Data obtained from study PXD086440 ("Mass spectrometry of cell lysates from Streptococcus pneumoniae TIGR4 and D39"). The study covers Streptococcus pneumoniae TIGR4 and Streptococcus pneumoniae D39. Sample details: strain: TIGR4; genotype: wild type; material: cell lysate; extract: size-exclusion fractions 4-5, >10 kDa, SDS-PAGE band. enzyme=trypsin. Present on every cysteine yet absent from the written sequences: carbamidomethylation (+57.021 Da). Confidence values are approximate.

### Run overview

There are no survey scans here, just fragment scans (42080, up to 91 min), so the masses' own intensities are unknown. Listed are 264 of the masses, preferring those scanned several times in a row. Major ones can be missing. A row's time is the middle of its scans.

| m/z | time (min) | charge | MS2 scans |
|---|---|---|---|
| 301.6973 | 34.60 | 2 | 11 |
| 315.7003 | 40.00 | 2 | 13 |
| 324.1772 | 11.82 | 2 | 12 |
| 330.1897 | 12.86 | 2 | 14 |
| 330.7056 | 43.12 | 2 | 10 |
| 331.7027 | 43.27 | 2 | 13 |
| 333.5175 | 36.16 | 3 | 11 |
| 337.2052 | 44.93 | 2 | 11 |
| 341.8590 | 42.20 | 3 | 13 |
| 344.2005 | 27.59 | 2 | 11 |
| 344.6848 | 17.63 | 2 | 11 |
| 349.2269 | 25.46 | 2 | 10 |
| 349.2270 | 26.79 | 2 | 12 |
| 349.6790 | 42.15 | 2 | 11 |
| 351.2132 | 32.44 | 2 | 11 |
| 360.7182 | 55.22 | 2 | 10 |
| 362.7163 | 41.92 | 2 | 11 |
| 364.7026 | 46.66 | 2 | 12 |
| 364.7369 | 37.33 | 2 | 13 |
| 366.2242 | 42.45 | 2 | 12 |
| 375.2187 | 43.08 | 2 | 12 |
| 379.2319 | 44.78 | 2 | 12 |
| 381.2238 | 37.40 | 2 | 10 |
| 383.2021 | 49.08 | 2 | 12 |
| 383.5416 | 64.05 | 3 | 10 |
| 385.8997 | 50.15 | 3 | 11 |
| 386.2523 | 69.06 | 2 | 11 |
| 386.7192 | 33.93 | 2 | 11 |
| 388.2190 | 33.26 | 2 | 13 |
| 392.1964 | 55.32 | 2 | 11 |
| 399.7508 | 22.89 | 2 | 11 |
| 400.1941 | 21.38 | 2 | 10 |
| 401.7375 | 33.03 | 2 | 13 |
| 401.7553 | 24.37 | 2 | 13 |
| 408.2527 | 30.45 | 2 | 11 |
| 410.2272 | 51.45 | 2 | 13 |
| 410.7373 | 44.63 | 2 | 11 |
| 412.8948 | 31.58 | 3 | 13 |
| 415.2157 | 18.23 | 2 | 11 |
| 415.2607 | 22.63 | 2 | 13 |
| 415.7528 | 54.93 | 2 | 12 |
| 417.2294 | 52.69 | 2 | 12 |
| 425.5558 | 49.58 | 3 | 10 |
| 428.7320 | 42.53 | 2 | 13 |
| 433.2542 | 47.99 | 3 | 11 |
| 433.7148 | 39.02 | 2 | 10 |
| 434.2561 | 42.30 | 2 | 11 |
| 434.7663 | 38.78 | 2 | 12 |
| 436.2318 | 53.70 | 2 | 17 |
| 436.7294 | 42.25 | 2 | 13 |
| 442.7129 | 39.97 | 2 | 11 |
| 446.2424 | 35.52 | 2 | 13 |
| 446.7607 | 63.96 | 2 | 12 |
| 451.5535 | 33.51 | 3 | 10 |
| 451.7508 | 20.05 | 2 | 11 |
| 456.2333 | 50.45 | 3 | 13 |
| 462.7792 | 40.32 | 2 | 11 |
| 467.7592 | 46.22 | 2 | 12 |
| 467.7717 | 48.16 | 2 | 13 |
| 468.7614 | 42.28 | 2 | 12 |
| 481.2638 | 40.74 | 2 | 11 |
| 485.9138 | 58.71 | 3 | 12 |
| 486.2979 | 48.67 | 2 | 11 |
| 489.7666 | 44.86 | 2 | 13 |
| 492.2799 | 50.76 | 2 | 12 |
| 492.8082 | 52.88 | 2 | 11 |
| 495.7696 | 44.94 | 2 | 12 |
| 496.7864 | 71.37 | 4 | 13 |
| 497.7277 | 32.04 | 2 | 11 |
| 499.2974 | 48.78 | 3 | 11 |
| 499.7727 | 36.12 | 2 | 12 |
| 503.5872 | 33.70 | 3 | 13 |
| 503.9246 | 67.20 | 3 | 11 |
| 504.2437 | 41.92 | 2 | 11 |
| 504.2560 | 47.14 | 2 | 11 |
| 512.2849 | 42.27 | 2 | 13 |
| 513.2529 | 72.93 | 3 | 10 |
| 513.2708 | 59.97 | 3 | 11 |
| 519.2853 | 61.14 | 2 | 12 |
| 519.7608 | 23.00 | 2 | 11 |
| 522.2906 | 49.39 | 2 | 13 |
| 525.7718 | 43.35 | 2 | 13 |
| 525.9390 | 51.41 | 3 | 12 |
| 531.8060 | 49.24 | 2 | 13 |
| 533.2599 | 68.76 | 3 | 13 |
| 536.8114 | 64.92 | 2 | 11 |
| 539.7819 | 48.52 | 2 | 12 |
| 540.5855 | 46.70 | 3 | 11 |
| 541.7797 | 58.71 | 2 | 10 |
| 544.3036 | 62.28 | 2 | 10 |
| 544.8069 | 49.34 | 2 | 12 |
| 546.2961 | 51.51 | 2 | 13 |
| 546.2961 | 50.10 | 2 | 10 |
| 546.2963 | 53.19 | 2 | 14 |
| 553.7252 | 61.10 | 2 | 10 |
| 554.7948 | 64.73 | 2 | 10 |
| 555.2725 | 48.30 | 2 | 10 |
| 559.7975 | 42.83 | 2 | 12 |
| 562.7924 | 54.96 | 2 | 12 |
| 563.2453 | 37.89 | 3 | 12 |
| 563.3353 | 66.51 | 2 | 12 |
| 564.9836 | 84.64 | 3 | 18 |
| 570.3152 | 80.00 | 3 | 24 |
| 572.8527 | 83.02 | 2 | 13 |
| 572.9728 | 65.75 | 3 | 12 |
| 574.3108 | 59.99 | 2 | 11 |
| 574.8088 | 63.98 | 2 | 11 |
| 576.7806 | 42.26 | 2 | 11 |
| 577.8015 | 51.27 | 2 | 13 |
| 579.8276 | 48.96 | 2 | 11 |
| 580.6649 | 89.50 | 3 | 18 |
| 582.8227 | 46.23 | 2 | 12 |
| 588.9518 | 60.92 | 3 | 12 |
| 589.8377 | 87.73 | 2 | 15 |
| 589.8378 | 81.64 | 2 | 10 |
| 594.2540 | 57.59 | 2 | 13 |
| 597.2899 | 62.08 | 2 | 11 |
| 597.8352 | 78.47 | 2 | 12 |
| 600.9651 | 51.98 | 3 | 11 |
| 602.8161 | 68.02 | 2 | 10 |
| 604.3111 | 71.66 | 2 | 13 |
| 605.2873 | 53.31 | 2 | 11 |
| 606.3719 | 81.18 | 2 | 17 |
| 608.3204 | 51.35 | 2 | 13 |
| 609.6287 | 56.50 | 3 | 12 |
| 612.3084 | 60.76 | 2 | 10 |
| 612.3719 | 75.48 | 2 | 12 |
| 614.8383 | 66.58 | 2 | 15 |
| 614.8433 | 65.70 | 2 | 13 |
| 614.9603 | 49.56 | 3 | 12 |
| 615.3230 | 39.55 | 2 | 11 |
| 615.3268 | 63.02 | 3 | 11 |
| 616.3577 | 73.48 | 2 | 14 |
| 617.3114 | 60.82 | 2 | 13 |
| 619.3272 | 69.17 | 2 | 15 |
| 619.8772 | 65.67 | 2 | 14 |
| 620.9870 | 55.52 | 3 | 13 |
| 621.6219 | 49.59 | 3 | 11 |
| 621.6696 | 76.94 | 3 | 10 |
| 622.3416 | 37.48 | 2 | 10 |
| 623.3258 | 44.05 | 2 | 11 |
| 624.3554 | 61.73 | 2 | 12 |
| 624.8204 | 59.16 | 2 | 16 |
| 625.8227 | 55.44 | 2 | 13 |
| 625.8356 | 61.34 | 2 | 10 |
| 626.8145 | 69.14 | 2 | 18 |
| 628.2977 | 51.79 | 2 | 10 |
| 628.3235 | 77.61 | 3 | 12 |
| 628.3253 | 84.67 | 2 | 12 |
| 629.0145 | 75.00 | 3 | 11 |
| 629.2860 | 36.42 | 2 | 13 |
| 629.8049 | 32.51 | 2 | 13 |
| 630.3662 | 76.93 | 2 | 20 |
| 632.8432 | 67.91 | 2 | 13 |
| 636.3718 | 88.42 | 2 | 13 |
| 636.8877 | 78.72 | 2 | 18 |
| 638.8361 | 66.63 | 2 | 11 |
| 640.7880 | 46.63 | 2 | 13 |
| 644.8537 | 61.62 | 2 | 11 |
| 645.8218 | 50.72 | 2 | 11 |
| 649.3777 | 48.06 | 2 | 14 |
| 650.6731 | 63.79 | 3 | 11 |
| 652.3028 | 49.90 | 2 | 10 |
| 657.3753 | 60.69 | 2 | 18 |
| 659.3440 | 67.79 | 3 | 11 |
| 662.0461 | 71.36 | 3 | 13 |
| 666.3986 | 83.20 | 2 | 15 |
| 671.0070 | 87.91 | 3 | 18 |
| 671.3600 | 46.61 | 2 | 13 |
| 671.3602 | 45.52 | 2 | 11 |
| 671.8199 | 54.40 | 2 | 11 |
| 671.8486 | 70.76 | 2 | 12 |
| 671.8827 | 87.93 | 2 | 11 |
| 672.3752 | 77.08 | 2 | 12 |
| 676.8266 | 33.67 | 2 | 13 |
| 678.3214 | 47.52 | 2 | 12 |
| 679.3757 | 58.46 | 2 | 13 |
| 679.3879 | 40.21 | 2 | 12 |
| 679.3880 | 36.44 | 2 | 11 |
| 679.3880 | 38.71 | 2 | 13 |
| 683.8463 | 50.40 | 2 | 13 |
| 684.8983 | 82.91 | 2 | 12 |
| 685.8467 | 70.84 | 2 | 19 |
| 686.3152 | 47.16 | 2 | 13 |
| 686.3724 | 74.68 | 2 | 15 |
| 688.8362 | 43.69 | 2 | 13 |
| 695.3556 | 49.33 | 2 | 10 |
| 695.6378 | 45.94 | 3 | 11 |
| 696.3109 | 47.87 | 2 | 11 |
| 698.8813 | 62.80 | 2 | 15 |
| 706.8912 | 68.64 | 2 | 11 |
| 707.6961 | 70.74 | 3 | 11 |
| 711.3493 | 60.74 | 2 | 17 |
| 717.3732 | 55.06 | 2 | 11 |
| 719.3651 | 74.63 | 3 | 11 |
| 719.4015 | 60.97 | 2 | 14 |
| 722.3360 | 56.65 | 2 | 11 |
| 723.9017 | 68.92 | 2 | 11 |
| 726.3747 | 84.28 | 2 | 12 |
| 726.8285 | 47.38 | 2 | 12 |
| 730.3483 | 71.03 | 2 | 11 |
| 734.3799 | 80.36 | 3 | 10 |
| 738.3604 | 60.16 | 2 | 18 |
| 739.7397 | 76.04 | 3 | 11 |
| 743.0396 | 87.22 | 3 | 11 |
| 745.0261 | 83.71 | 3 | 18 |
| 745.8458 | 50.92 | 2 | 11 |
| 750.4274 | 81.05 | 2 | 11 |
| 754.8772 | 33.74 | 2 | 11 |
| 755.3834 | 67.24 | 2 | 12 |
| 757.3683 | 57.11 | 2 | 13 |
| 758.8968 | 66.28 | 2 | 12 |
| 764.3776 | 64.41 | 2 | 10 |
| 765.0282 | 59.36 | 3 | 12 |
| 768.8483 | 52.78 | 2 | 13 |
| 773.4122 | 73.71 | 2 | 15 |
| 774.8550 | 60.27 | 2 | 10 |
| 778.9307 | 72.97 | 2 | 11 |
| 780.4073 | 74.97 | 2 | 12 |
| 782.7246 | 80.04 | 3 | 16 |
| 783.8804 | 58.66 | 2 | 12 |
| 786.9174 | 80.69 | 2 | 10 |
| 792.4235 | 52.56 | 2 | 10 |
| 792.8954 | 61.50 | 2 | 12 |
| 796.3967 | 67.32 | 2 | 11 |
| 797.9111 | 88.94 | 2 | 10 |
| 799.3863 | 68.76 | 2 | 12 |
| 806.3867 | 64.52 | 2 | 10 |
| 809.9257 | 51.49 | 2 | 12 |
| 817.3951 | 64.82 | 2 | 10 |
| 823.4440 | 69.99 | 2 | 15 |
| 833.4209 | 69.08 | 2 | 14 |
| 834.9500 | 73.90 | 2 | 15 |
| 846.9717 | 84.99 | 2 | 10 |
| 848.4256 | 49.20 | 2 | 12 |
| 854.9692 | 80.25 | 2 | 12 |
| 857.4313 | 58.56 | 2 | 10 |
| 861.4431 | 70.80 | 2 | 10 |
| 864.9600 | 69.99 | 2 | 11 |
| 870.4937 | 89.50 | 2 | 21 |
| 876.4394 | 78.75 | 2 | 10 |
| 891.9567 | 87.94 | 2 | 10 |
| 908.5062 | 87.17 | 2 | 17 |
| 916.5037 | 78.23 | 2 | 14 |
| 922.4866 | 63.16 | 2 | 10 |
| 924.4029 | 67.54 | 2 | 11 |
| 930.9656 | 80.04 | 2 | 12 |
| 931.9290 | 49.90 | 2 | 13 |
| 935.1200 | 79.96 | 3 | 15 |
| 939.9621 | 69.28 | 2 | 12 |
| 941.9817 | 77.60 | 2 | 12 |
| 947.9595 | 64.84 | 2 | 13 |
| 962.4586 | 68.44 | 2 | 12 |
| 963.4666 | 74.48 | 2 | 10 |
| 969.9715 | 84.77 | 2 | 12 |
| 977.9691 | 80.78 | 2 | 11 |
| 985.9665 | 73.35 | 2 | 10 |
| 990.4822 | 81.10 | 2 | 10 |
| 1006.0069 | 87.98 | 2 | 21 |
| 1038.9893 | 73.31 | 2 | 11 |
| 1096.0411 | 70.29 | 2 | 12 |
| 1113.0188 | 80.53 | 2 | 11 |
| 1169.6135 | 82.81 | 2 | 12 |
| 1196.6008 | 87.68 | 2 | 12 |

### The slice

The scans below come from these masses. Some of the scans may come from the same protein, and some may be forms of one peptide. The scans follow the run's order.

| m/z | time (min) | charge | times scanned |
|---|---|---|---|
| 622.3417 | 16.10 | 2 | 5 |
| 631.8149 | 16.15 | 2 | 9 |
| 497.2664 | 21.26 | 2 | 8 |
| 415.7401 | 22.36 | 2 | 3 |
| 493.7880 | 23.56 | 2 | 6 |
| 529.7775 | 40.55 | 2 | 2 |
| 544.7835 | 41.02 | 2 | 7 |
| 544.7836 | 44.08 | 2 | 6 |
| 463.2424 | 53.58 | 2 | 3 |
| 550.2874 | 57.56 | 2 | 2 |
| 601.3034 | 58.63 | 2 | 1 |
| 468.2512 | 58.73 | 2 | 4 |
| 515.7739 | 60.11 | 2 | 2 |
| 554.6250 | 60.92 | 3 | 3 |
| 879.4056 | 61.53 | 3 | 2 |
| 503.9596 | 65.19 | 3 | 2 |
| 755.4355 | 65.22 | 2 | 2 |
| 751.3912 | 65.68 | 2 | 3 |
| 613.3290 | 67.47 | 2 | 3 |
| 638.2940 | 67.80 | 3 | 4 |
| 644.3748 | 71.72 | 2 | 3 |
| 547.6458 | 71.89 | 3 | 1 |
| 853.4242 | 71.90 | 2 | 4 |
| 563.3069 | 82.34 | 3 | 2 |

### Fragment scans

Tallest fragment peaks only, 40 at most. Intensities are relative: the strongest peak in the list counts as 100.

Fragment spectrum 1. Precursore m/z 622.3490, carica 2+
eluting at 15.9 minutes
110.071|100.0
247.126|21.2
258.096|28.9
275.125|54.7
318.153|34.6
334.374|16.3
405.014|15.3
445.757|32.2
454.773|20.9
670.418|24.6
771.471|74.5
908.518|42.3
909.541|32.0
Possible peptides:
  TPHHTITPIAR (probable)
Source protein: Galactose-1-phosphate uridylyltransferase 2 (galT2, Q97NZ7)
Peak labels: 670.418 = y6+ | 771.471 = y7+ | 908.518 = y8+ | 454.773 = y8++ | 445.757 = y8-H2O++ | 318.153 = b3-H2O+ | 275.125 = internal-HH | 110.071 = immonium H

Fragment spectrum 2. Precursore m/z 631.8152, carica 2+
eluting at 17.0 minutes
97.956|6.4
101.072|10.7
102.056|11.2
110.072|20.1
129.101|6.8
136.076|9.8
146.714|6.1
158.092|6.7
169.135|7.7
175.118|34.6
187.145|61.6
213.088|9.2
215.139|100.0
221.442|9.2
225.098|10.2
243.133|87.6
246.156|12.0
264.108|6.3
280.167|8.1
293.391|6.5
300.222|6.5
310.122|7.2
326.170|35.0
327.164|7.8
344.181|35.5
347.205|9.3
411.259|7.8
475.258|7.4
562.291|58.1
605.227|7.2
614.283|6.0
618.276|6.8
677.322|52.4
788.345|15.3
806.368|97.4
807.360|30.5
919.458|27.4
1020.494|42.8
Possible peptides:
  LETIEDSQTAR (secure)
Source protein: Galactose-1-phosphate uridylyltransferase 2 (galT2, Q97NZ7)
Peak labels: 175.118 = y1+ | 246.156 = y2+ | 347.205 = y3+ | 475.258 = y4+ | 562.291 = y5+ | 677.322 = y6+ | 806.368 = y7+ | 919.458 = y8+ | 1020.494 = y9+ | 243.133 = b2+ | 344.181 = b3+ | 158.092 = y1-NH3+ | 788.345 = y7-H2O+ | 326.170 = b3-H2O+ | 215.139 = a2+ | 101.072 = immonium Q | 102.056 = immonium E

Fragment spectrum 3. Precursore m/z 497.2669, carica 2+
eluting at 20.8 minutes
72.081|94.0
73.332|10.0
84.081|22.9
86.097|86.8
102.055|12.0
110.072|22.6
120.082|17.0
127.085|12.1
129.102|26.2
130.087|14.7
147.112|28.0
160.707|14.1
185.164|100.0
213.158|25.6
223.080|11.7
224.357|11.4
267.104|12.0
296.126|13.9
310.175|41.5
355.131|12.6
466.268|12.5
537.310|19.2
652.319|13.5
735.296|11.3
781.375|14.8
Possible peptides:
  VLEDAGVYK (secure)
Source protein: Galactose-1-phosphate uridylyltransferase 2 (galT2, Q97NZ7) (or a close relative)
Peak labels: 147.112 = y1+ | 310.175 = y2+ | 466.268 = y4+ | 537.310 = y5+ | 652.319 = y6+ | 781.375 = y7+ | 213.158 = b2+ | 129.102 = y1-H2O+ | 130.087 = y1-NH3+ | 185.164 = a2+ | 72.081 = immonium V | 84.081 = immonium K-NH3 | 86.097 = immonium L/I | 102.055 = immonium E

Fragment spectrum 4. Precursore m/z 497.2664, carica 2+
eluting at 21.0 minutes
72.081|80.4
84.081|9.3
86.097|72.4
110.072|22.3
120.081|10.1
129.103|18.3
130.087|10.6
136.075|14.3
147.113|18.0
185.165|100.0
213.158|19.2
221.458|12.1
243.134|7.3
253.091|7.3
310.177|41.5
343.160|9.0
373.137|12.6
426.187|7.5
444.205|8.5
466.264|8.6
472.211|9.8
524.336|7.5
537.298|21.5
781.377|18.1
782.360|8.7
The same precursor as scan 3 and at about the same time. Shared peaks include that scan's b2+, y1+, y2+, y4+, y5+ and y7+.
Possible peptides:
  VLEDAGVYK (secure)
Source protein: Galactose-1-phosphate uridylyltransferase 2 (galT2, Q97NZ7) (or a close relative)
Peak labels: 147.113 = y1+ | 310.177 = y2+ | 466.264 = y4+ | 537.298 = y5+ | 781.377 = y7+ | 213.158 = b2+ | 129.103 = y1-H2O+ | 130.087 = y1-NH3+ | 185.165 = a2+ | 243.134 = internal-LE | 343.160 = internal-DAGV | 373.137 = internal-EDAG | 72.081 = immonium V | 84.081 = immonium K-NH3 | 86.097 = immonium L/I | 136.075 = immonium Y

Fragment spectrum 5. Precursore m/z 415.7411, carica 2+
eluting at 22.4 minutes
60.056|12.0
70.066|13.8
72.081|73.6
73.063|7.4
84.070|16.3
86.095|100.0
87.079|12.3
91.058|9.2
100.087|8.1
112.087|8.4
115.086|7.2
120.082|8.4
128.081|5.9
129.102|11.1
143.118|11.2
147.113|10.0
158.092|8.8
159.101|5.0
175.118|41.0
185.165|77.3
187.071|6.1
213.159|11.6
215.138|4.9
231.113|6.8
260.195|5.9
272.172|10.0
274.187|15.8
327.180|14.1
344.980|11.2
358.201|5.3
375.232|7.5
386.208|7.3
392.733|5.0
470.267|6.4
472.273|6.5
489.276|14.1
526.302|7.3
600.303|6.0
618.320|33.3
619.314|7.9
Possible peptides:
  VIENTVR (secure)
Source protein: Acetyl-coenzyme A carboxylase carboxyl transferase subunit beta (accD, P0CC08)
Peak labels: 175.118 = y1+ | 274.187 = y2+ | 375.232 = y3+ | 489.276 = y4+ | 618.320 = y5+ | 213.159 = b2+ | 158.092 = y1-NH3+ | 600.303 = y5-H2O+ | 185.165 = a2+ | 72.081 = immonium V | 86.095 = immonium L/I | 112.087 = immonium R-NH3

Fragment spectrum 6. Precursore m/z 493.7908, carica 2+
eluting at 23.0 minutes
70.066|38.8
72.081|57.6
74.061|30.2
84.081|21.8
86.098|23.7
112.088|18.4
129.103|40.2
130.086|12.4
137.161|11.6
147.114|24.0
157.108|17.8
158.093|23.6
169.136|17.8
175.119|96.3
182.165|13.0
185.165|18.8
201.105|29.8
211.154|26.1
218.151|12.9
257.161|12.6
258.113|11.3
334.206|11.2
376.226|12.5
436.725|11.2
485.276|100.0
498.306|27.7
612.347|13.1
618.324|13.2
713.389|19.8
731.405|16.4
Possible peptides:
  RVIENTVR (secure)
Source protein: Acetyl-coenzyme A carboxylase carboxyl transferase subunit beta (accD, P0CC08)
Peak labels: 175.119 = y1+ | 618.324 = y5+ | 731.405 = y6+ | 498.306 = b4+ | 612.347 = b5+ | 713.389 = b6+ | 157.108 = y1-H2O+ | 158.093 = y1-NH3+ | 257.161 = y2-NH3+ | 485.276 = prec-NH3++ | 72.081 = immonium V | 74.061 = immonium T | 86.098 = immonium L/I | 112.088 = immonium R-NH3

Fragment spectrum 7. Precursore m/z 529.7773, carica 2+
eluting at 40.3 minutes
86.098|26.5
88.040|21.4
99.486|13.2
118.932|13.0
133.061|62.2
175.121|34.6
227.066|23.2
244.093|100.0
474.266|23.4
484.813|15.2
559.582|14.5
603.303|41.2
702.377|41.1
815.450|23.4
Possible peptides:
  DQLVEEAVR (secure)
Source protein: Galactose-1-phosphate uridylyltransferase 2 (galT2, Q97NZ7)
Peak labels: 175.121 = y1+ | 474.266 = y4+ | 603.303 = y5+ | 702.377 = y6+ | 815.450 = y7+ | 244.093 = b2+ | 227.066 = b2-NH3+ | 88.040 = a1+ | 86.098 = immonium L/I

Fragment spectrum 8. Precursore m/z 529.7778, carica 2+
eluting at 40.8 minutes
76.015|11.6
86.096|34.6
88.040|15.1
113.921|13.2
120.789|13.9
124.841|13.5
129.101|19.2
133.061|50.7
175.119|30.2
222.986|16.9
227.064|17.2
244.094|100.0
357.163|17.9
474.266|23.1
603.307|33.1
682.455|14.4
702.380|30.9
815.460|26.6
Same precursor as scan 7. Shared peaks include scan 7's b2+, y1+, y4+, y5+, y6+ and y7+.
Possible peptides:
  DQLVEEAVR (secure)
Source protein: Galactose-1-phosphate uridylyltransferase 2 (galT2, Q97NZ7)
Peak labels: 175.119 = y1+ | 474.266 = y4+ | 603.307 = y5+ | 702.380 = y6+ | 815.460 = y7+ | 244.094 = b2+ | 227.064 = b2-NH3+ | 88.040 = a1+ | 86.096 = immonium L/I

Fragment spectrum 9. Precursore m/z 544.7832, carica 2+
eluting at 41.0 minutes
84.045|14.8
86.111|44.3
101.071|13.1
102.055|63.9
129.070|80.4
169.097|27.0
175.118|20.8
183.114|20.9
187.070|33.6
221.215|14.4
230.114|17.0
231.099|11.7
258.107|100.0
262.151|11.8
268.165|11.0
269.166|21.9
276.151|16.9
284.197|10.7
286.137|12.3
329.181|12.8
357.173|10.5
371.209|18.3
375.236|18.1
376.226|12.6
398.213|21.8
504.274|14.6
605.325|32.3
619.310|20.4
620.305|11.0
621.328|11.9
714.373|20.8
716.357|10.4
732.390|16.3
Possible peptides:
  DQLVEETVR (uncertain)
Source protein: a variant or close relative of Galactose-1-phosphate uridylyltransferase 2 (galT2, Q97NZ7), if the peptide is right
Peak labels: 175.118 = y1+ | 375.236 = y3+ | 504.274 = y4+ | 732.390 = y6+ | 357.173 = b3+ | 714.373 = y6-H2O+ | 329.181 = a3+ | 84.045 = immonium E-H2O | 101.071 = immonium Q | 102.055 = immonium E

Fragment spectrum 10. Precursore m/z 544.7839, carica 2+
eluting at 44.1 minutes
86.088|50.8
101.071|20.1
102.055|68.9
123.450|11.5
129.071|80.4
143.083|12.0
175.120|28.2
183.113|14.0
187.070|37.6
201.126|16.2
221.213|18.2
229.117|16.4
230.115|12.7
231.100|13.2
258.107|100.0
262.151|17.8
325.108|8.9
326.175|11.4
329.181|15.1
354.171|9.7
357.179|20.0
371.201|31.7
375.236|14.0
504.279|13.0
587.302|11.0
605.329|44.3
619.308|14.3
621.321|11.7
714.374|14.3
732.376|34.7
Possible peptides:
  DQLVEETVR (uncertain)
  PVEGTTVETR (outside chance)
Source protein: a variant or close relative of Galactose-1-phosphate uridylyltransferase 2 (galT2, Q97NZ7), if the peptide is right
Peak labels for the leading candidate: 175.120 = y1+ | 375.236 = y3+ | 504.279 = y4+ | 732.376 = y6+ | 357.179 = b3+ | 714.374 = y6-H2O+ | 329.181 = a3+ | 101.071 = immonium Q | 102.055 = immonium E

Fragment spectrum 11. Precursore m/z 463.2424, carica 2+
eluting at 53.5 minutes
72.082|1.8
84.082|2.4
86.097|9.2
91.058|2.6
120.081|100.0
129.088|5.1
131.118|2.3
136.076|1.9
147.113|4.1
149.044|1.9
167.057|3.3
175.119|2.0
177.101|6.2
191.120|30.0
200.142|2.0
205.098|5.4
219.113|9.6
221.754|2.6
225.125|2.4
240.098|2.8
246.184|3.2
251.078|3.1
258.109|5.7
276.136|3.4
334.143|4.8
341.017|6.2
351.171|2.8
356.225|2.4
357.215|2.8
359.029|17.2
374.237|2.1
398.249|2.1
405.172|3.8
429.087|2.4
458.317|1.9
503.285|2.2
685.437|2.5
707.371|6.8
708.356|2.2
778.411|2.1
Possible peptides:
  FAGFEQVK (secure)
Source protein: Galactose-1-phosphate uridylyltransferase 2 (galT2, Q97NZ7)
Peak labels: 147.113 = y1+ | 246.184 = y2+ | 374.237 = y3+ | 503.285 = y4+ | 707.371 = y6+ | 778.411 = y7+ | 219.113 = b2+ | 276.136 = b3+ | 357.215 = y3-NH3+ | 191.120 = a2+ | 177.101 = internal-GF-CO | 205.098 = internal-GF | 240.098 = internal-EQ-H2O | 258.109 = internal-EQ | 334.143 = internal-GFE | 72.082 = immonium V | 84.082 = immonium K-NH3 | 120.081 = immonium F

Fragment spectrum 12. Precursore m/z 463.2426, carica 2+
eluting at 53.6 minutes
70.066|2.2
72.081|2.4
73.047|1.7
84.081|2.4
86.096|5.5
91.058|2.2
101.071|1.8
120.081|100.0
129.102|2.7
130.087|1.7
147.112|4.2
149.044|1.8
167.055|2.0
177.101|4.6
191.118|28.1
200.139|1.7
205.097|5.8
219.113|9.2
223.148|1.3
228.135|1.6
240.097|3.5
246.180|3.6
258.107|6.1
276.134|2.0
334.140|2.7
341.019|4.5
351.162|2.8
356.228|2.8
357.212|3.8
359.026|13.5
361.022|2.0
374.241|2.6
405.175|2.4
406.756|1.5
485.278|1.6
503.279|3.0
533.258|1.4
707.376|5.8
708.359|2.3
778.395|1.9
Same precursor as scan 11 and at about the same time. Recurring here: scan 11's b2+, b3+, y1+, y2+, y3+, y4+, y6+ and y7+.
Possible peptides:
  FAGFEQVK (secure)
Source protein: Galactose-1-phosphate uridylyltransferase 2 (galT2, Q97NZ7)
Peak labels: 147.112 = y1+ | 246.180 = y2+ | 374.241 = y3+ | 503.279 = y4+ | 707.376 = y6+ | 778.395 = y7+ | 219.113 = b2+ | 276.134 = b3+ | 129.102 = y1-H2O+ | 130.087 = y1-NH3+ | 356.228 = y3-H2O+ | 357.212 = y3-NH3+ | 485.278 = y4-H2O+ | 191.118 = a2+ | 177.101 = internal-GF-CO | 200.139 = internal-QV-CO | 205.097 = internal-GF | 228.135 = internal-QV | 240.097 = internal-EQ-H2O | 258.107 = internal-EQ | 334.140 = internal-GFE | 405.175 = internal-FEQ | 72.081 = immonium V | 84.081 = immonium K-NH3 | 101.071 = immonium Q | 120.081 = immonium F

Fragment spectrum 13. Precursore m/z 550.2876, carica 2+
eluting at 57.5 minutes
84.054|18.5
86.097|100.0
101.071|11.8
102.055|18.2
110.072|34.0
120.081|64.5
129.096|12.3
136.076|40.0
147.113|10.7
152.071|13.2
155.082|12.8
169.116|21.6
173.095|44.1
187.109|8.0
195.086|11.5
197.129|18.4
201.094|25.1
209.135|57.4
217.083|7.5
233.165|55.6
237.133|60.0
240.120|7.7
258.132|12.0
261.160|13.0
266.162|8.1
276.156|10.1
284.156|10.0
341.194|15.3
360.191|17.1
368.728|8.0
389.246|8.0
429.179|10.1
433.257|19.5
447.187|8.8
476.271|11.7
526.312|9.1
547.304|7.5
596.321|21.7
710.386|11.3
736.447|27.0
Possible peptides:
  LFEYATVEK (secure)
Source protein: Acetyl-coenzyme A carboxylase carboxyl transferase subunit beta (accD, P0CC08)
Peak labels: 147.113 = y1+ | 276.156 = y2+ | 476.271 = y4+ | 547.304 = y5+ | 261.160 = b2+ | 233.165 = a2+ | 86.097 = immonium L/I | 102.055 = immonium E | 120.081 = immonium F | 136.076 = immonium Y

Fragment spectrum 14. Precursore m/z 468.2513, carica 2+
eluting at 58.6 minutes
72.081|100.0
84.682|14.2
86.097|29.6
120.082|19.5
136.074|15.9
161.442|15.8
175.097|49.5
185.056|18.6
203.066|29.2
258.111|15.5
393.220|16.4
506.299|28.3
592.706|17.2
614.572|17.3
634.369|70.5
Possible peptides:
  DSVGAIFAR (secure)
Source protein: Galactose-1-phosphate uridylyltransferase 2 (galT2, Q97NZ7)
Peak labels: 393.220 = y3+ | 506.299 = y4+ | 634.369 = y6+ | 203.066 = b2+ | 185.056 = b2-H2O+ | 72.081 = immonium V | 86.097 = immonium L/I | 120.082 = immonium F

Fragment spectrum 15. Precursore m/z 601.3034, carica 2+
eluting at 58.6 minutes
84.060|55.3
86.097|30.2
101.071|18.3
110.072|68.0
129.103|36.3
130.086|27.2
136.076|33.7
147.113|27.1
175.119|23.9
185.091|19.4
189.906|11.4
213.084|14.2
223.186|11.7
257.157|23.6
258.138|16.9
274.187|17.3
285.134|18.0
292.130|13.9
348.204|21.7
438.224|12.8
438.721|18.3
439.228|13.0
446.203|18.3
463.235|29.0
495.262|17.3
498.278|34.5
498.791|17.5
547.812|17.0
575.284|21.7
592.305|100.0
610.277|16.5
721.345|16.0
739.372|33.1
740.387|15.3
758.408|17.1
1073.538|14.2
Possible peptides:
  DPLHFPGYQK (secure)
Source protein: Acetyl-coenzyme A carboxylase carboxyl transferase subunit beta (accD, P0CC08)
Peak labels: 147.113 = y1+ | 495.262 = y4+ | 592.305 = y5+ | 739.372 = y6+ | 438.721 = y7++ | 213.084 = b2+ | 463.235 = b4+ | 129.103 = y1-H2O+ | 130.086 = y1-NH3+ | 575.284 = y5-NH3+ | 185.091 = a2+ | 285.134 = internal-HF | 292.130 = internal-YQ | 348.204 = internal-PLH | 446.203 = internal-PGYQ | 86.097 = immonium L/I | 101.071 = immonium Q | 110.072 = immonium H | 136.076 = immonium Y

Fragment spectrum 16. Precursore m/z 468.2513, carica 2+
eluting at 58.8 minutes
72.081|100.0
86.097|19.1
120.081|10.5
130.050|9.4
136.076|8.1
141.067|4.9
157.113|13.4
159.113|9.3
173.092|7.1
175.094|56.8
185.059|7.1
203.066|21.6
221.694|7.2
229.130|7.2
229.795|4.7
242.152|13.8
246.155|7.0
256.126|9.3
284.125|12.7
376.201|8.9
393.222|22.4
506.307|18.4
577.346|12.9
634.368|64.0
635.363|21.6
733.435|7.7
The same precursor as scan 14 and at about the same time. Recurring here: scan 14's b2+, y3+, y4+ and y6+.
Possible peptides:
  DSVGAIFAR (secure)
Source protein: Galactose-1-phosphate uridylyltransferase 2 (galT2, Q97NZ7)
Peak labels: 246.155 = y2+ | 393.222 = y3+ | 506.307 = y4+ | 577.346 = y5+ | 634.368 = y6+ | 733.435 = y7+ | 203.066 = b2+ | 229.130 = y2-NH3+ | 376.201 = y3-NH3+ | 185.059 = b2-H2O+ | 284.125 = b3-H2O+ | 242.152 = internal-GAI | 72.081 = immonium V | 86.097 = immonium L/I | 120.081 = immonium F

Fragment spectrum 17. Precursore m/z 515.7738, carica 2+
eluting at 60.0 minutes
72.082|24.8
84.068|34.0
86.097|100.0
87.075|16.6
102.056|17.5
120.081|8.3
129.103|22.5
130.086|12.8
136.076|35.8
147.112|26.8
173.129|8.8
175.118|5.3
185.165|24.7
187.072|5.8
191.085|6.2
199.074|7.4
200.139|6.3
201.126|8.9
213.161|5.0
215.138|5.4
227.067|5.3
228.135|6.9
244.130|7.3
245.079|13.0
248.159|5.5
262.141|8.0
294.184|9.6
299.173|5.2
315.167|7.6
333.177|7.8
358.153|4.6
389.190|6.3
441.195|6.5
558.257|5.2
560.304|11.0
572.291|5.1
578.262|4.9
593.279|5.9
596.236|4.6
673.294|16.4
Possible peptides:
  EDLINLADK (secure)
Source protein: Galactose-1-phosphate uridylyltransferase 2 (galT2, Q97NZ7)
Peak labels: 147.112 = y1+ | 262.141 = y2+ | 333.177 = y3+ | 560.304 = y5+ | 245.079 = b2+ | 129.103 = y1-H2O+ | 130.086 = y1-NH3+ | 244.130 = y2-H2O+ | 315.167 = y3-H2O+ | 227.067 = b2-H2O+ | 102.056 = a1+ | 187.072 = internal-AD | 200.139 = internal-IN-CO | 228.135 = internal-IN | 299.173 = internal-NLA | 86.097 = immonium L/I

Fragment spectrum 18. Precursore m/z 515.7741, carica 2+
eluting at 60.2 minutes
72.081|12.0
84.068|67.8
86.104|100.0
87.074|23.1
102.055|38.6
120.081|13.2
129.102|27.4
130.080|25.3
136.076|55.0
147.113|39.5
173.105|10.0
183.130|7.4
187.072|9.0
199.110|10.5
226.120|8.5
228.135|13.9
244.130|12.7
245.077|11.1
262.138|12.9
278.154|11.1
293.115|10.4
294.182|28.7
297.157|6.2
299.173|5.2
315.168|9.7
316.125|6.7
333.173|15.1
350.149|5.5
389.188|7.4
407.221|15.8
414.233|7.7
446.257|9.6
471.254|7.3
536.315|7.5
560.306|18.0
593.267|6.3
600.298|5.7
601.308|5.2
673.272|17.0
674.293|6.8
The same precursor as scan 17 and at about the same time. Shared peaks include scan 17's b2+, y1+, y2+, y3+ and y5+.
Possible peptides:
  EDLINLADK (secure)
Source protein: Galactose-1-phosphate uridylyltransferase 2 (galT2, Q97NZ7)
Peak labels: 147.113 = y1+ | 262.138 = y2+ | 333.173 = y3+ | 446.257 = y4+ | 560.306 = y5+ | 245.077 = b2+ | 471.254 = b4+ | 129.102 = y1-H2O+ | 244.130 = y2-H2O+ | 315.168 = y3-H2O+ | 102.055 = a1+ | 299.173 = internal-NLA

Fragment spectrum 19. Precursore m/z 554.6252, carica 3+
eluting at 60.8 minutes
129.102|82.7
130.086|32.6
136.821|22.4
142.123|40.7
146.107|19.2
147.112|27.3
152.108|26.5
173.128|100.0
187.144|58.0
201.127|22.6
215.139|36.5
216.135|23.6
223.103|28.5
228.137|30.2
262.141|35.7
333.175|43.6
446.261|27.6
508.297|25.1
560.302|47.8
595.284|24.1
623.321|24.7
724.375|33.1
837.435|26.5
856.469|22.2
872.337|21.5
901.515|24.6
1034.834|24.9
Against scan 18, the neutral mass is about 631.32 Da heavier. Shared peaks include scan 18's y1+, y2+, y3+, y4+ and y5+.
Possible peptides:
  LTSDSKEDLINLADK (secure)
Source protein: Galactose-1-phosphate uridylyltransferase 2 (galT2, Q97NZ7)
Peak labels: 147.112 = y1+ | 262.141 = y2+ | 333.175 = y3+ | 446.261 = y4+ | 560.302 = y5+ | 901.515 = y8+ | 724.375 = y13++ | 215.139 = b2+ | 129.102 = y1-H2O+ | 130.086 = y1-NH3+ | 187.144 = a2+

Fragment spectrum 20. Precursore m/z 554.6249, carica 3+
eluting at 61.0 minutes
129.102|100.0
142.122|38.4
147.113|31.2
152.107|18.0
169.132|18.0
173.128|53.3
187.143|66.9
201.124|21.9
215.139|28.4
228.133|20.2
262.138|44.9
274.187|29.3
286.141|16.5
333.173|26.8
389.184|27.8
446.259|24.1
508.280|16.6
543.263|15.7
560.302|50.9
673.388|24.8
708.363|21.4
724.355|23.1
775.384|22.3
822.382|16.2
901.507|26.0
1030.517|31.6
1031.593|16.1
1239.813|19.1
The same precursor as scan 19 and at about the same time. Recurring here: that scan's b2+, y1+, y2+, y3+, y4+, y5+ and y8+.
Possible peptides:
  LTSDSKEDLINLADK (secure)
Source protein: Galactose-1-phosphate uridylyltransferase 2 (galT2, Q97NZ7)
Peak labels: 147.113 = y1+ | 262.138 = y2+ | 333.173 = y3+ | 446.259 = y4+ | 560.302 = y5+ | 673.388 = y6+ | 901.507 = y8+ | 724.355 = y13++ | 215.139 = b2+ | 129.102 = y1-H2O+ | 543.263 = b10-NH3++ | 187.143 = a2+ | 228.133 = internal-IN

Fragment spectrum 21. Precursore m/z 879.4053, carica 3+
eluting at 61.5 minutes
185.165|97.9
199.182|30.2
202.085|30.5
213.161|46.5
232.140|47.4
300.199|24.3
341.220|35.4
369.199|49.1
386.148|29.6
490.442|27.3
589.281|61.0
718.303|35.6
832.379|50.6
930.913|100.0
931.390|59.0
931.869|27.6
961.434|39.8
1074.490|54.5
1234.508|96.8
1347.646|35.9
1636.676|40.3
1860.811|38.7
Possible peptides:
  LVQASNYPQCQLCLENEGYHGR (probable)
Source protein: Galactose-1-phosphate uridylyltransferase 2 (galT2, Q97NZ7)
Peak labels: 232.140 = y2+ | 369.199 = y3+ | 589.281 = y5+ | 832.379 = y7+ | 1074.490 = y9+ | 1234.508 = y10+ | 1860.811 = y15+ | 930.913 = y15++ | 213.161 = b2+ | 341.220 = b3+ | 185.165 = a2+ | 386.148 = internal-PQC

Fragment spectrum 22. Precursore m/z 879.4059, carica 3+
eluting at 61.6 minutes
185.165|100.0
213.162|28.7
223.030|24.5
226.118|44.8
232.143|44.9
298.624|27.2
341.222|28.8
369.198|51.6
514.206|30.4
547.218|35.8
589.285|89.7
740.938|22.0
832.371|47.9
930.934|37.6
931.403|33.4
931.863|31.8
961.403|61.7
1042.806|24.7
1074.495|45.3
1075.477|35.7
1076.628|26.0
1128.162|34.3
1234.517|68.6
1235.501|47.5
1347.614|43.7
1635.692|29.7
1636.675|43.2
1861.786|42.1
Same precursor as scan 21 and at about the same time. The peaks in common include scan 21's b2+, b3+, y2+, y3+, y5+, y7+, y9+ and y10+.
Possible peptides:
  LVQASNYPQCQLCLENEGYHGR (secure)
Source protein: Galactose-1-phosphate uridylyltransferase 2 (galT2, Q97NZ7)
Peak labels: 232.143 = y2+ | 369.198 = y3+ | 589.285 = y5+ | 832.371 = y7+ | 961.403 = y8+ | 1074.495 = y9+ | 1234.517 = y10+ | 1347.614 = y11+ | 1635.692 = y13+ | 213.162 = b2+ | 341.222 = b3+ | 185.165 = a2+ | 226.118 = internal-PQ | 514.206 = internal-PQCQ

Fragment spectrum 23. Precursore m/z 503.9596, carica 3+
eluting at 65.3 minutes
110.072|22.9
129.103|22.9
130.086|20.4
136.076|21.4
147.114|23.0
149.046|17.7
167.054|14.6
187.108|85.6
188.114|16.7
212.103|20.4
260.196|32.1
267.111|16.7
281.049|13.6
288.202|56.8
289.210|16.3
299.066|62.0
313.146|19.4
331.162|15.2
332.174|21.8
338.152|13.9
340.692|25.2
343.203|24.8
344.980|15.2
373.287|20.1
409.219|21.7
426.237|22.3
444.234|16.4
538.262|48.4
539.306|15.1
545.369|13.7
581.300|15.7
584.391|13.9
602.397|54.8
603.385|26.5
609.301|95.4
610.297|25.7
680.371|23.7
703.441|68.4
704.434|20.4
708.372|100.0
Possible peptides:
  TGLHEAVVTGTALIK (secure)
Source protein: Acetyl-coenzyme A carboxylase carboxyl transferase subunit beta (accD, P0CC08)
Peak labels: 147.114 = y1+ | 260.196 = y2+ | 373.287 = y3+ | 545.369 = y5+ | 602.397 = y6+ | 703.441 = y7+ | 409.219 = b4+ | 538.262 = b5+ | 609.301 = b6+ | 708.372 = b7+ | 129.103 = y1-H2O+ | 130.086 = y1-NH3+ | 584.391 = y6-H2O+ | 680.371 = a7+ | 267.111 = internal-HE | 331.162 = internal-TGTA | 110.072 = immonium H

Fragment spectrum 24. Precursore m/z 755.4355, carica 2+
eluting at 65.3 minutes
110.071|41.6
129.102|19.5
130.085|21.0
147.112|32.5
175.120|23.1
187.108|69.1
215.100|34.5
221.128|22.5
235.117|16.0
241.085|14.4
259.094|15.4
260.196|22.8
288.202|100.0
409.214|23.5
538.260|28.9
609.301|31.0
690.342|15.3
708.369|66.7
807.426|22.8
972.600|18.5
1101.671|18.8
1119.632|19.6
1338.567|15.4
The same neutral mass as scan 23, in a different charge state and at about the same time. Recurring here: that scan's b4+, b5+, b6+, b7+, y1+ and y2+.
Possible peptides:
  TGLHEAVVTGTALIK (secure)
Source protein: Acetyl-coenzyme A carboxylase carboxyl transferase subunit beta (accD, P0CC08)
Peak labels: 147.112 = y1+ | 260.196 = y2+ | 972.600 = y10+ | 1101.671 = y11+ | 409.214 = b4+ | 538.260 = b5+ | 609.301 = b6+ | 708.369 = b7+ | 807.426 = b8+ | 129.102 = y1-H2O+ | 130.085 = y1-NH3+ | 110.071 = immonium H

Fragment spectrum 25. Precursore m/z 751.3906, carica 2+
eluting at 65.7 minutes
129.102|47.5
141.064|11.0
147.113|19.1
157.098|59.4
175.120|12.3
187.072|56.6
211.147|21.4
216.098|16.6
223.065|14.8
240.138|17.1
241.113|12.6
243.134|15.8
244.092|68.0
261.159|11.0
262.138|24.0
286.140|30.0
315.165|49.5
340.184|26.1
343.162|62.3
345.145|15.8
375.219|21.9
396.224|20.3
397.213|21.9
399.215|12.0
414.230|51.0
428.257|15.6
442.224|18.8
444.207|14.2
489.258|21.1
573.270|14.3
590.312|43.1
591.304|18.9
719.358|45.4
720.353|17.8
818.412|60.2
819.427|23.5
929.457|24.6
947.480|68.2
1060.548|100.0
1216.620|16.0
Possible peptides:
  VGEGVLEVETNLDK (secure)
Source protein: Galactose-1-phosphate uridylyltransferase 2 (galT2, Q97NZ7)
Peak labels: 147.113 = y1+ | 262.138 = y2+ | 375.219 = y3+ | 489.258 = y4+ | 590.312 = y5+ | 719.358 = y6+ | 818.412 = y7+ | 947.480 = y8+ | 1060.548 = y9+ | 1216.620 = y11+ | 157.098 = b2+ | 286.140 = b3+ | 343.162 = b4+ | 442.224 = b5+ | 929.457 = y8-H2O+ | 129.102 = a2+ | 315.165 = a4+ | 414.230 = a5+ | 187.072 = internal-GE | 216.098 = internal-TN | 243.134 = internal-LE | 244.092 = internal-GEG | 444.207 = internal-VETN

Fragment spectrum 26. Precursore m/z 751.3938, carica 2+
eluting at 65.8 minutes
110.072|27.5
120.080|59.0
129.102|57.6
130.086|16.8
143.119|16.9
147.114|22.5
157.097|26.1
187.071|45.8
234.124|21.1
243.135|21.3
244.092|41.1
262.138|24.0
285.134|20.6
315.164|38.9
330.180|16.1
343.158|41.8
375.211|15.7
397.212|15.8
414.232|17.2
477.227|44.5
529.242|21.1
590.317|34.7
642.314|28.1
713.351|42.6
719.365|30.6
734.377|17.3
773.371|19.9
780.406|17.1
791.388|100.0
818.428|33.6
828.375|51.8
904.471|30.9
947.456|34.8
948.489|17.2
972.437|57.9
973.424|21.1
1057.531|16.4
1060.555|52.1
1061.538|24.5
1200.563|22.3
Same precursor as scan 25 and at about the same time. Shared peaks include that scan's b2+, b4+, y1+, y2+, y5+, y6+, y7+ and y9+.
Possible peptides:
  VGEGVLEVETNLDK (secure)
Source protein: Galactose-1-phosphate uridylyltransferase 2 (galT2, Q97NZ7)
Peak labels: 147.114 = y1+ | 262.138 = y2+ | 590.317 = y5+ | 719.365 = y6+ | 818.428 = y7+ | 947.456 = y8+ | 1060.555 = y9+ | 157.097 = b2+ | 343.158 = b4+ | 130.086 = y1-NH3+ | 129.102 = a2+ | 244.092 = internal-GEG

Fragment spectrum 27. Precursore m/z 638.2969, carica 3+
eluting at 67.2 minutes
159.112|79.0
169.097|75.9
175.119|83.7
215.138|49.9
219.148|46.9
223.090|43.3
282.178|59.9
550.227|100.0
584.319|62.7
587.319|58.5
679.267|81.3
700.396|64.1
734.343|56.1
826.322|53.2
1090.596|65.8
Possible peptides:
  FVTHVISESSFEEMDR (probable)
Source protein: Galactose-1-phosphate uridylyltransferase 2 (galT2, Q97NZ7)
Peak labels: 175.119 = y1+ | 550.227 = y4+ | 679.267 = y5+ | 584.319 = b5+ | 219.148 = a2+

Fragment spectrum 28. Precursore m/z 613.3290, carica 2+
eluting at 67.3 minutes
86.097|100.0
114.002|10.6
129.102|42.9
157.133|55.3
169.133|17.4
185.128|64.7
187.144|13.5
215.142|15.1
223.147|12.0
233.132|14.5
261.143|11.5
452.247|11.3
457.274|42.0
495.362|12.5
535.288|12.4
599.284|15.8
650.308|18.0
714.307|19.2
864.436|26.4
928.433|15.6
Possible peptides:
  LALTIDM[Oxidation]GTFK (secure)
Source protein: Acetyl-coenzyme A carboxylase carboxyl transferase subunit beta (accD, P0CC08)
Peak labels: 452.247 = y4+ | 599.284 = y5+ | 714.307 = y6+ | 928.433 = y8+ | 185.128 = b2+ | 129.102 = y1-H2O+ | 650.308 = y6-CH4SO+ | 864.436 = y8-CH4SO+ | 157.133 = a2+ | 86.097 = immonium L/I

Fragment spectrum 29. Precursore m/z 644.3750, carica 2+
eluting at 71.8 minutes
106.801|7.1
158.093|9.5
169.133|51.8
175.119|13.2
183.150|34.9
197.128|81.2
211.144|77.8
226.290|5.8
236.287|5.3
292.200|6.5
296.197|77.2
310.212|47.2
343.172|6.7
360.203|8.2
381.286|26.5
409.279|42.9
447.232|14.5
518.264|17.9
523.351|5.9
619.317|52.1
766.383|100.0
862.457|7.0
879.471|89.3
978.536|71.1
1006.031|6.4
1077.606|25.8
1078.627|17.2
Possible peptides:
  LPVVLFTASGGAR (secure)
Source protein: Acetyl-coenzyme A carboxylase carboxyl transferase subunit beta (accD, P0CC08)
Peak labels: 175.119 = y1+ | 360.203 = y4+ | 447.232 = y5+ | 518.264 = y6+ | 619.317 = y7+ | 766.383 = y8+ | 879.471 = y9+ | 978.536 = y10+ | 1077.606 = y11+ | 211.144 = b2+ | 310.212 = b3+ | 409.279 = b4+ | 158.093 = y1-NH3+ | 343.172 = y4-NH3+ | 292.200 = b3-H2O+ | 183.150 = a2+ | 381.286 = a4+ | 169.133 = internal-PV-CO | 197.128 = internal-PV | 296.197 = internal-PVV

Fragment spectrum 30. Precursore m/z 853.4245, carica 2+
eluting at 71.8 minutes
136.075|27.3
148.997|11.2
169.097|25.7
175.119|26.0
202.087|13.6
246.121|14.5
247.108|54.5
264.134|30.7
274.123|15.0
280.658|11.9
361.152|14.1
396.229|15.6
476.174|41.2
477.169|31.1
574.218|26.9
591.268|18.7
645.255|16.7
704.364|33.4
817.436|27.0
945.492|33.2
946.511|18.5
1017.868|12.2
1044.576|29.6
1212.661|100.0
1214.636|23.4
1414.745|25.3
Possible peptides:
  QYSDPAVQILAETDR (secure)
Source protein: Galactose-1-phosphate uridylyltransferase 2 (galT2, Q97NZ7)
Peak labels: 175.119 = y1+ | 591.268 = y5+ | 704.364 = y6+ | 817.436 = y7+ | 945.492 = y8+ | 1044.576 = y9+ | 1212.661 = y11+ | 1414.745 = y13+ | 274.123 = b2-H2O+ | 361.152 = b3-H2O+ | 476.174 = b4-H2O+ | 477.169 = b4-NH3+ | 574.218 = b5-NH3+ | 645.255 = b6-NH3+ | 264.134 = a2+ | 169.097 = internal-PA | 136.075 = immonium Y

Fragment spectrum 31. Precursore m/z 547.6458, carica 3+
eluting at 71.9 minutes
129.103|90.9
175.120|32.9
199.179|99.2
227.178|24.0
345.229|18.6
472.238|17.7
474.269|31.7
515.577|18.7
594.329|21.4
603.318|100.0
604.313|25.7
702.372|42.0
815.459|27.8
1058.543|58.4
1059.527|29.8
Relative to scan 8, the neutral mass is about 582.37 Da heavier. Recurring here: that scan's y1+, y4+, y5+, y6+ and y7+.
Possible peptides:
  LIDLKDQLVEEAVR (secure)
Source protein: Galactose-1-phosphate uridylyltransferase 2 (galT2, Q97NZ7)
Peak labels: 175.120 = y1+ | 345.229 = y3+ | 474.269 = y4+ | 603.318 = y5+ | 702.372 = y6+ | 815.459 = y7+ | 1058.543 = y9+ | 227.178 = b2+ | 199.179 = a2+

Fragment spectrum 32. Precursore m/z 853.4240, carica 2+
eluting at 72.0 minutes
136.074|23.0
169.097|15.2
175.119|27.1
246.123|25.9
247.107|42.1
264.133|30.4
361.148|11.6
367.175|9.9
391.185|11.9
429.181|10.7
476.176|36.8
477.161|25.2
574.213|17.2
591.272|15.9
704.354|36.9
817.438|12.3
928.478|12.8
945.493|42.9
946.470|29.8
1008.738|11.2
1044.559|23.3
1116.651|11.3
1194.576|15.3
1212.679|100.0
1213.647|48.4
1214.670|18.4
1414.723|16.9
Same precursor as scan 30 and at about the same time. The peaks in common include that scan's y1+, y5+, y6+, y7+, y8+, y9+ and y13+.
Possible peptides:
  QYSDPAVQILAETDR (secure)
Source protein: Galactose-1-phosphate uridylyltransferase 2 (galT2, Q97NZ7)
Peak labels: 175.119 = y1+ | 591.272 = y5+ | 704.354 = y6+ | 817.438 = y7+ | 945.493 = y8+ | 1044.559 = y9+ | 1414.723 = y13+ | 928.478 = y8-NH3+ | 361.148 = b3-H2O+ | 476.176 = b4-H2O+ | 477.161 = b4-NH3+ | 574.213 = b5-NH3+ | 264.133 = a2+ | 169.097 = internal-PA | 136.074 = immonium Y

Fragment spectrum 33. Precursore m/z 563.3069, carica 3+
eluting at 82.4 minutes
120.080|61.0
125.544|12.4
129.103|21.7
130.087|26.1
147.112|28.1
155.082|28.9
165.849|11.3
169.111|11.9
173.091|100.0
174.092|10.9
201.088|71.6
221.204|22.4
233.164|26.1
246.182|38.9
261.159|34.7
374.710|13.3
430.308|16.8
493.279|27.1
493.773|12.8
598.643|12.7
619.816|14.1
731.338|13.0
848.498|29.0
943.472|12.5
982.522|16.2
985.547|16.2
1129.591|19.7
Possible peptides:
  AEFLLEHGFVDAIVK (probable)
Source protein: Acetyl-coenzyme A carboxylase carboxyl transferase subunit beta (accD, P0CC08)
Peak labels: 147.112 = y1+ | 246.182 = y2+ | 430.308 = y4+ | 848.498 = y8+ | 985.547 = y9+ | 493.279 = y9++ | 201.088 = b2+ | 129.103 = y1-H2O+ | 130.087 = y1-NH3+ | 173.091 = a2+ | 233.164 = internal-FL-CO | 261.159 = internal-FL | 120.080 = immonium F

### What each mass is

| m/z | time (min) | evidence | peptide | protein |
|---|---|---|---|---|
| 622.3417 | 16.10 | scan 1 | TPHHTITPIAR | galT2 |
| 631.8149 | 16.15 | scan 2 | LETIEDSQTAR | galT2 |
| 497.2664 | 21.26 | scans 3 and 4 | VLEDAGVYK | galT2 (or a close relative) |
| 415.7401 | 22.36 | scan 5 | VIENTVR | accD |
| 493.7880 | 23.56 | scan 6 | RVIENTVR | accD |
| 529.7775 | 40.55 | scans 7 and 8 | DQLVEEAVR | galT2 |
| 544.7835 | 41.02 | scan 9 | DQLVEETVR (uncertain) | a variant or close relative of galT2, if the peptide is right |
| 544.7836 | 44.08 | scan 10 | DQLVEETVR (only a guess) | a variant or close relative of galT2, if the peptide is right |
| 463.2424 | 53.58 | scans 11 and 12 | FAGFEQVK | galT2 |
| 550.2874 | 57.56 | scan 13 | LFEYATVEK | accD |
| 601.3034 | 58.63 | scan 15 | DPLHFPGYQK | accD |
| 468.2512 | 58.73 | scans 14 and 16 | DSVGAIFAR | galT2 |
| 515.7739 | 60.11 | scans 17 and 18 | EDLINLADK | galT2 |
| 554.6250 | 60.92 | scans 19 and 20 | LTSDSKEDLINLADK | galT2 |
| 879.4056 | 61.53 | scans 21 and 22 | LVQASNYPQCQLCLENEGYHGR | galT2 |
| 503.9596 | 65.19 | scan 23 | TGLHEAVVTGTALIK | accD |
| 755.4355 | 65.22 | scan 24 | TGLHEAVVTGTALIK | accD |
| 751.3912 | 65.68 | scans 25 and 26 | VGEGVLEVETNLDK | galT2 |
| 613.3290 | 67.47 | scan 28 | LALTIDM[Oxidation]GTFK | accD |
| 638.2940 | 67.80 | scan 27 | FVTHVISESSFEEMDR | galT2 |
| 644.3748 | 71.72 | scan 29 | LPVVLFTASGGAR | accD |
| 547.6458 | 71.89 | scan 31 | LIDLKDQLVEEAVR | galT2 |
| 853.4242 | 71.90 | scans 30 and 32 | QYSDPAVQILAETDR | galT2 |
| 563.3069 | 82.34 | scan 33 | AEFLLEHGFVDAIVK | accD |

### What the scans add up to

- Scans 1, 2, 3, 4, 7, 8, 11, 12, 14, 16, 17, 18, 19, 20, 21, 22, 25, 26, 27, 30, 31 and 32: 13 peptides of Galactose-1-phosphate uridylyltransferase 2 (galT2, Q97NZ7). These scans cover residues 7-22, 33-71, 159-180, 286-293, 306-320, 327-352 and 455-472 of its 493 residues. 1 of the peptides could also come from a close relative. Scans 9 and 10 may belong here too.
- Scans 5, 6, 13, 15, 23, 24, 28, 29 and 33: 8 peptides of Acetyl-coenzyme A carboxylase carboxyl transferase subunit beta (accD, P0CC08). These scans cover residues 70-80, 90-99, 108-122, 151-172, 237-244 and 254-268 of its 288 residues.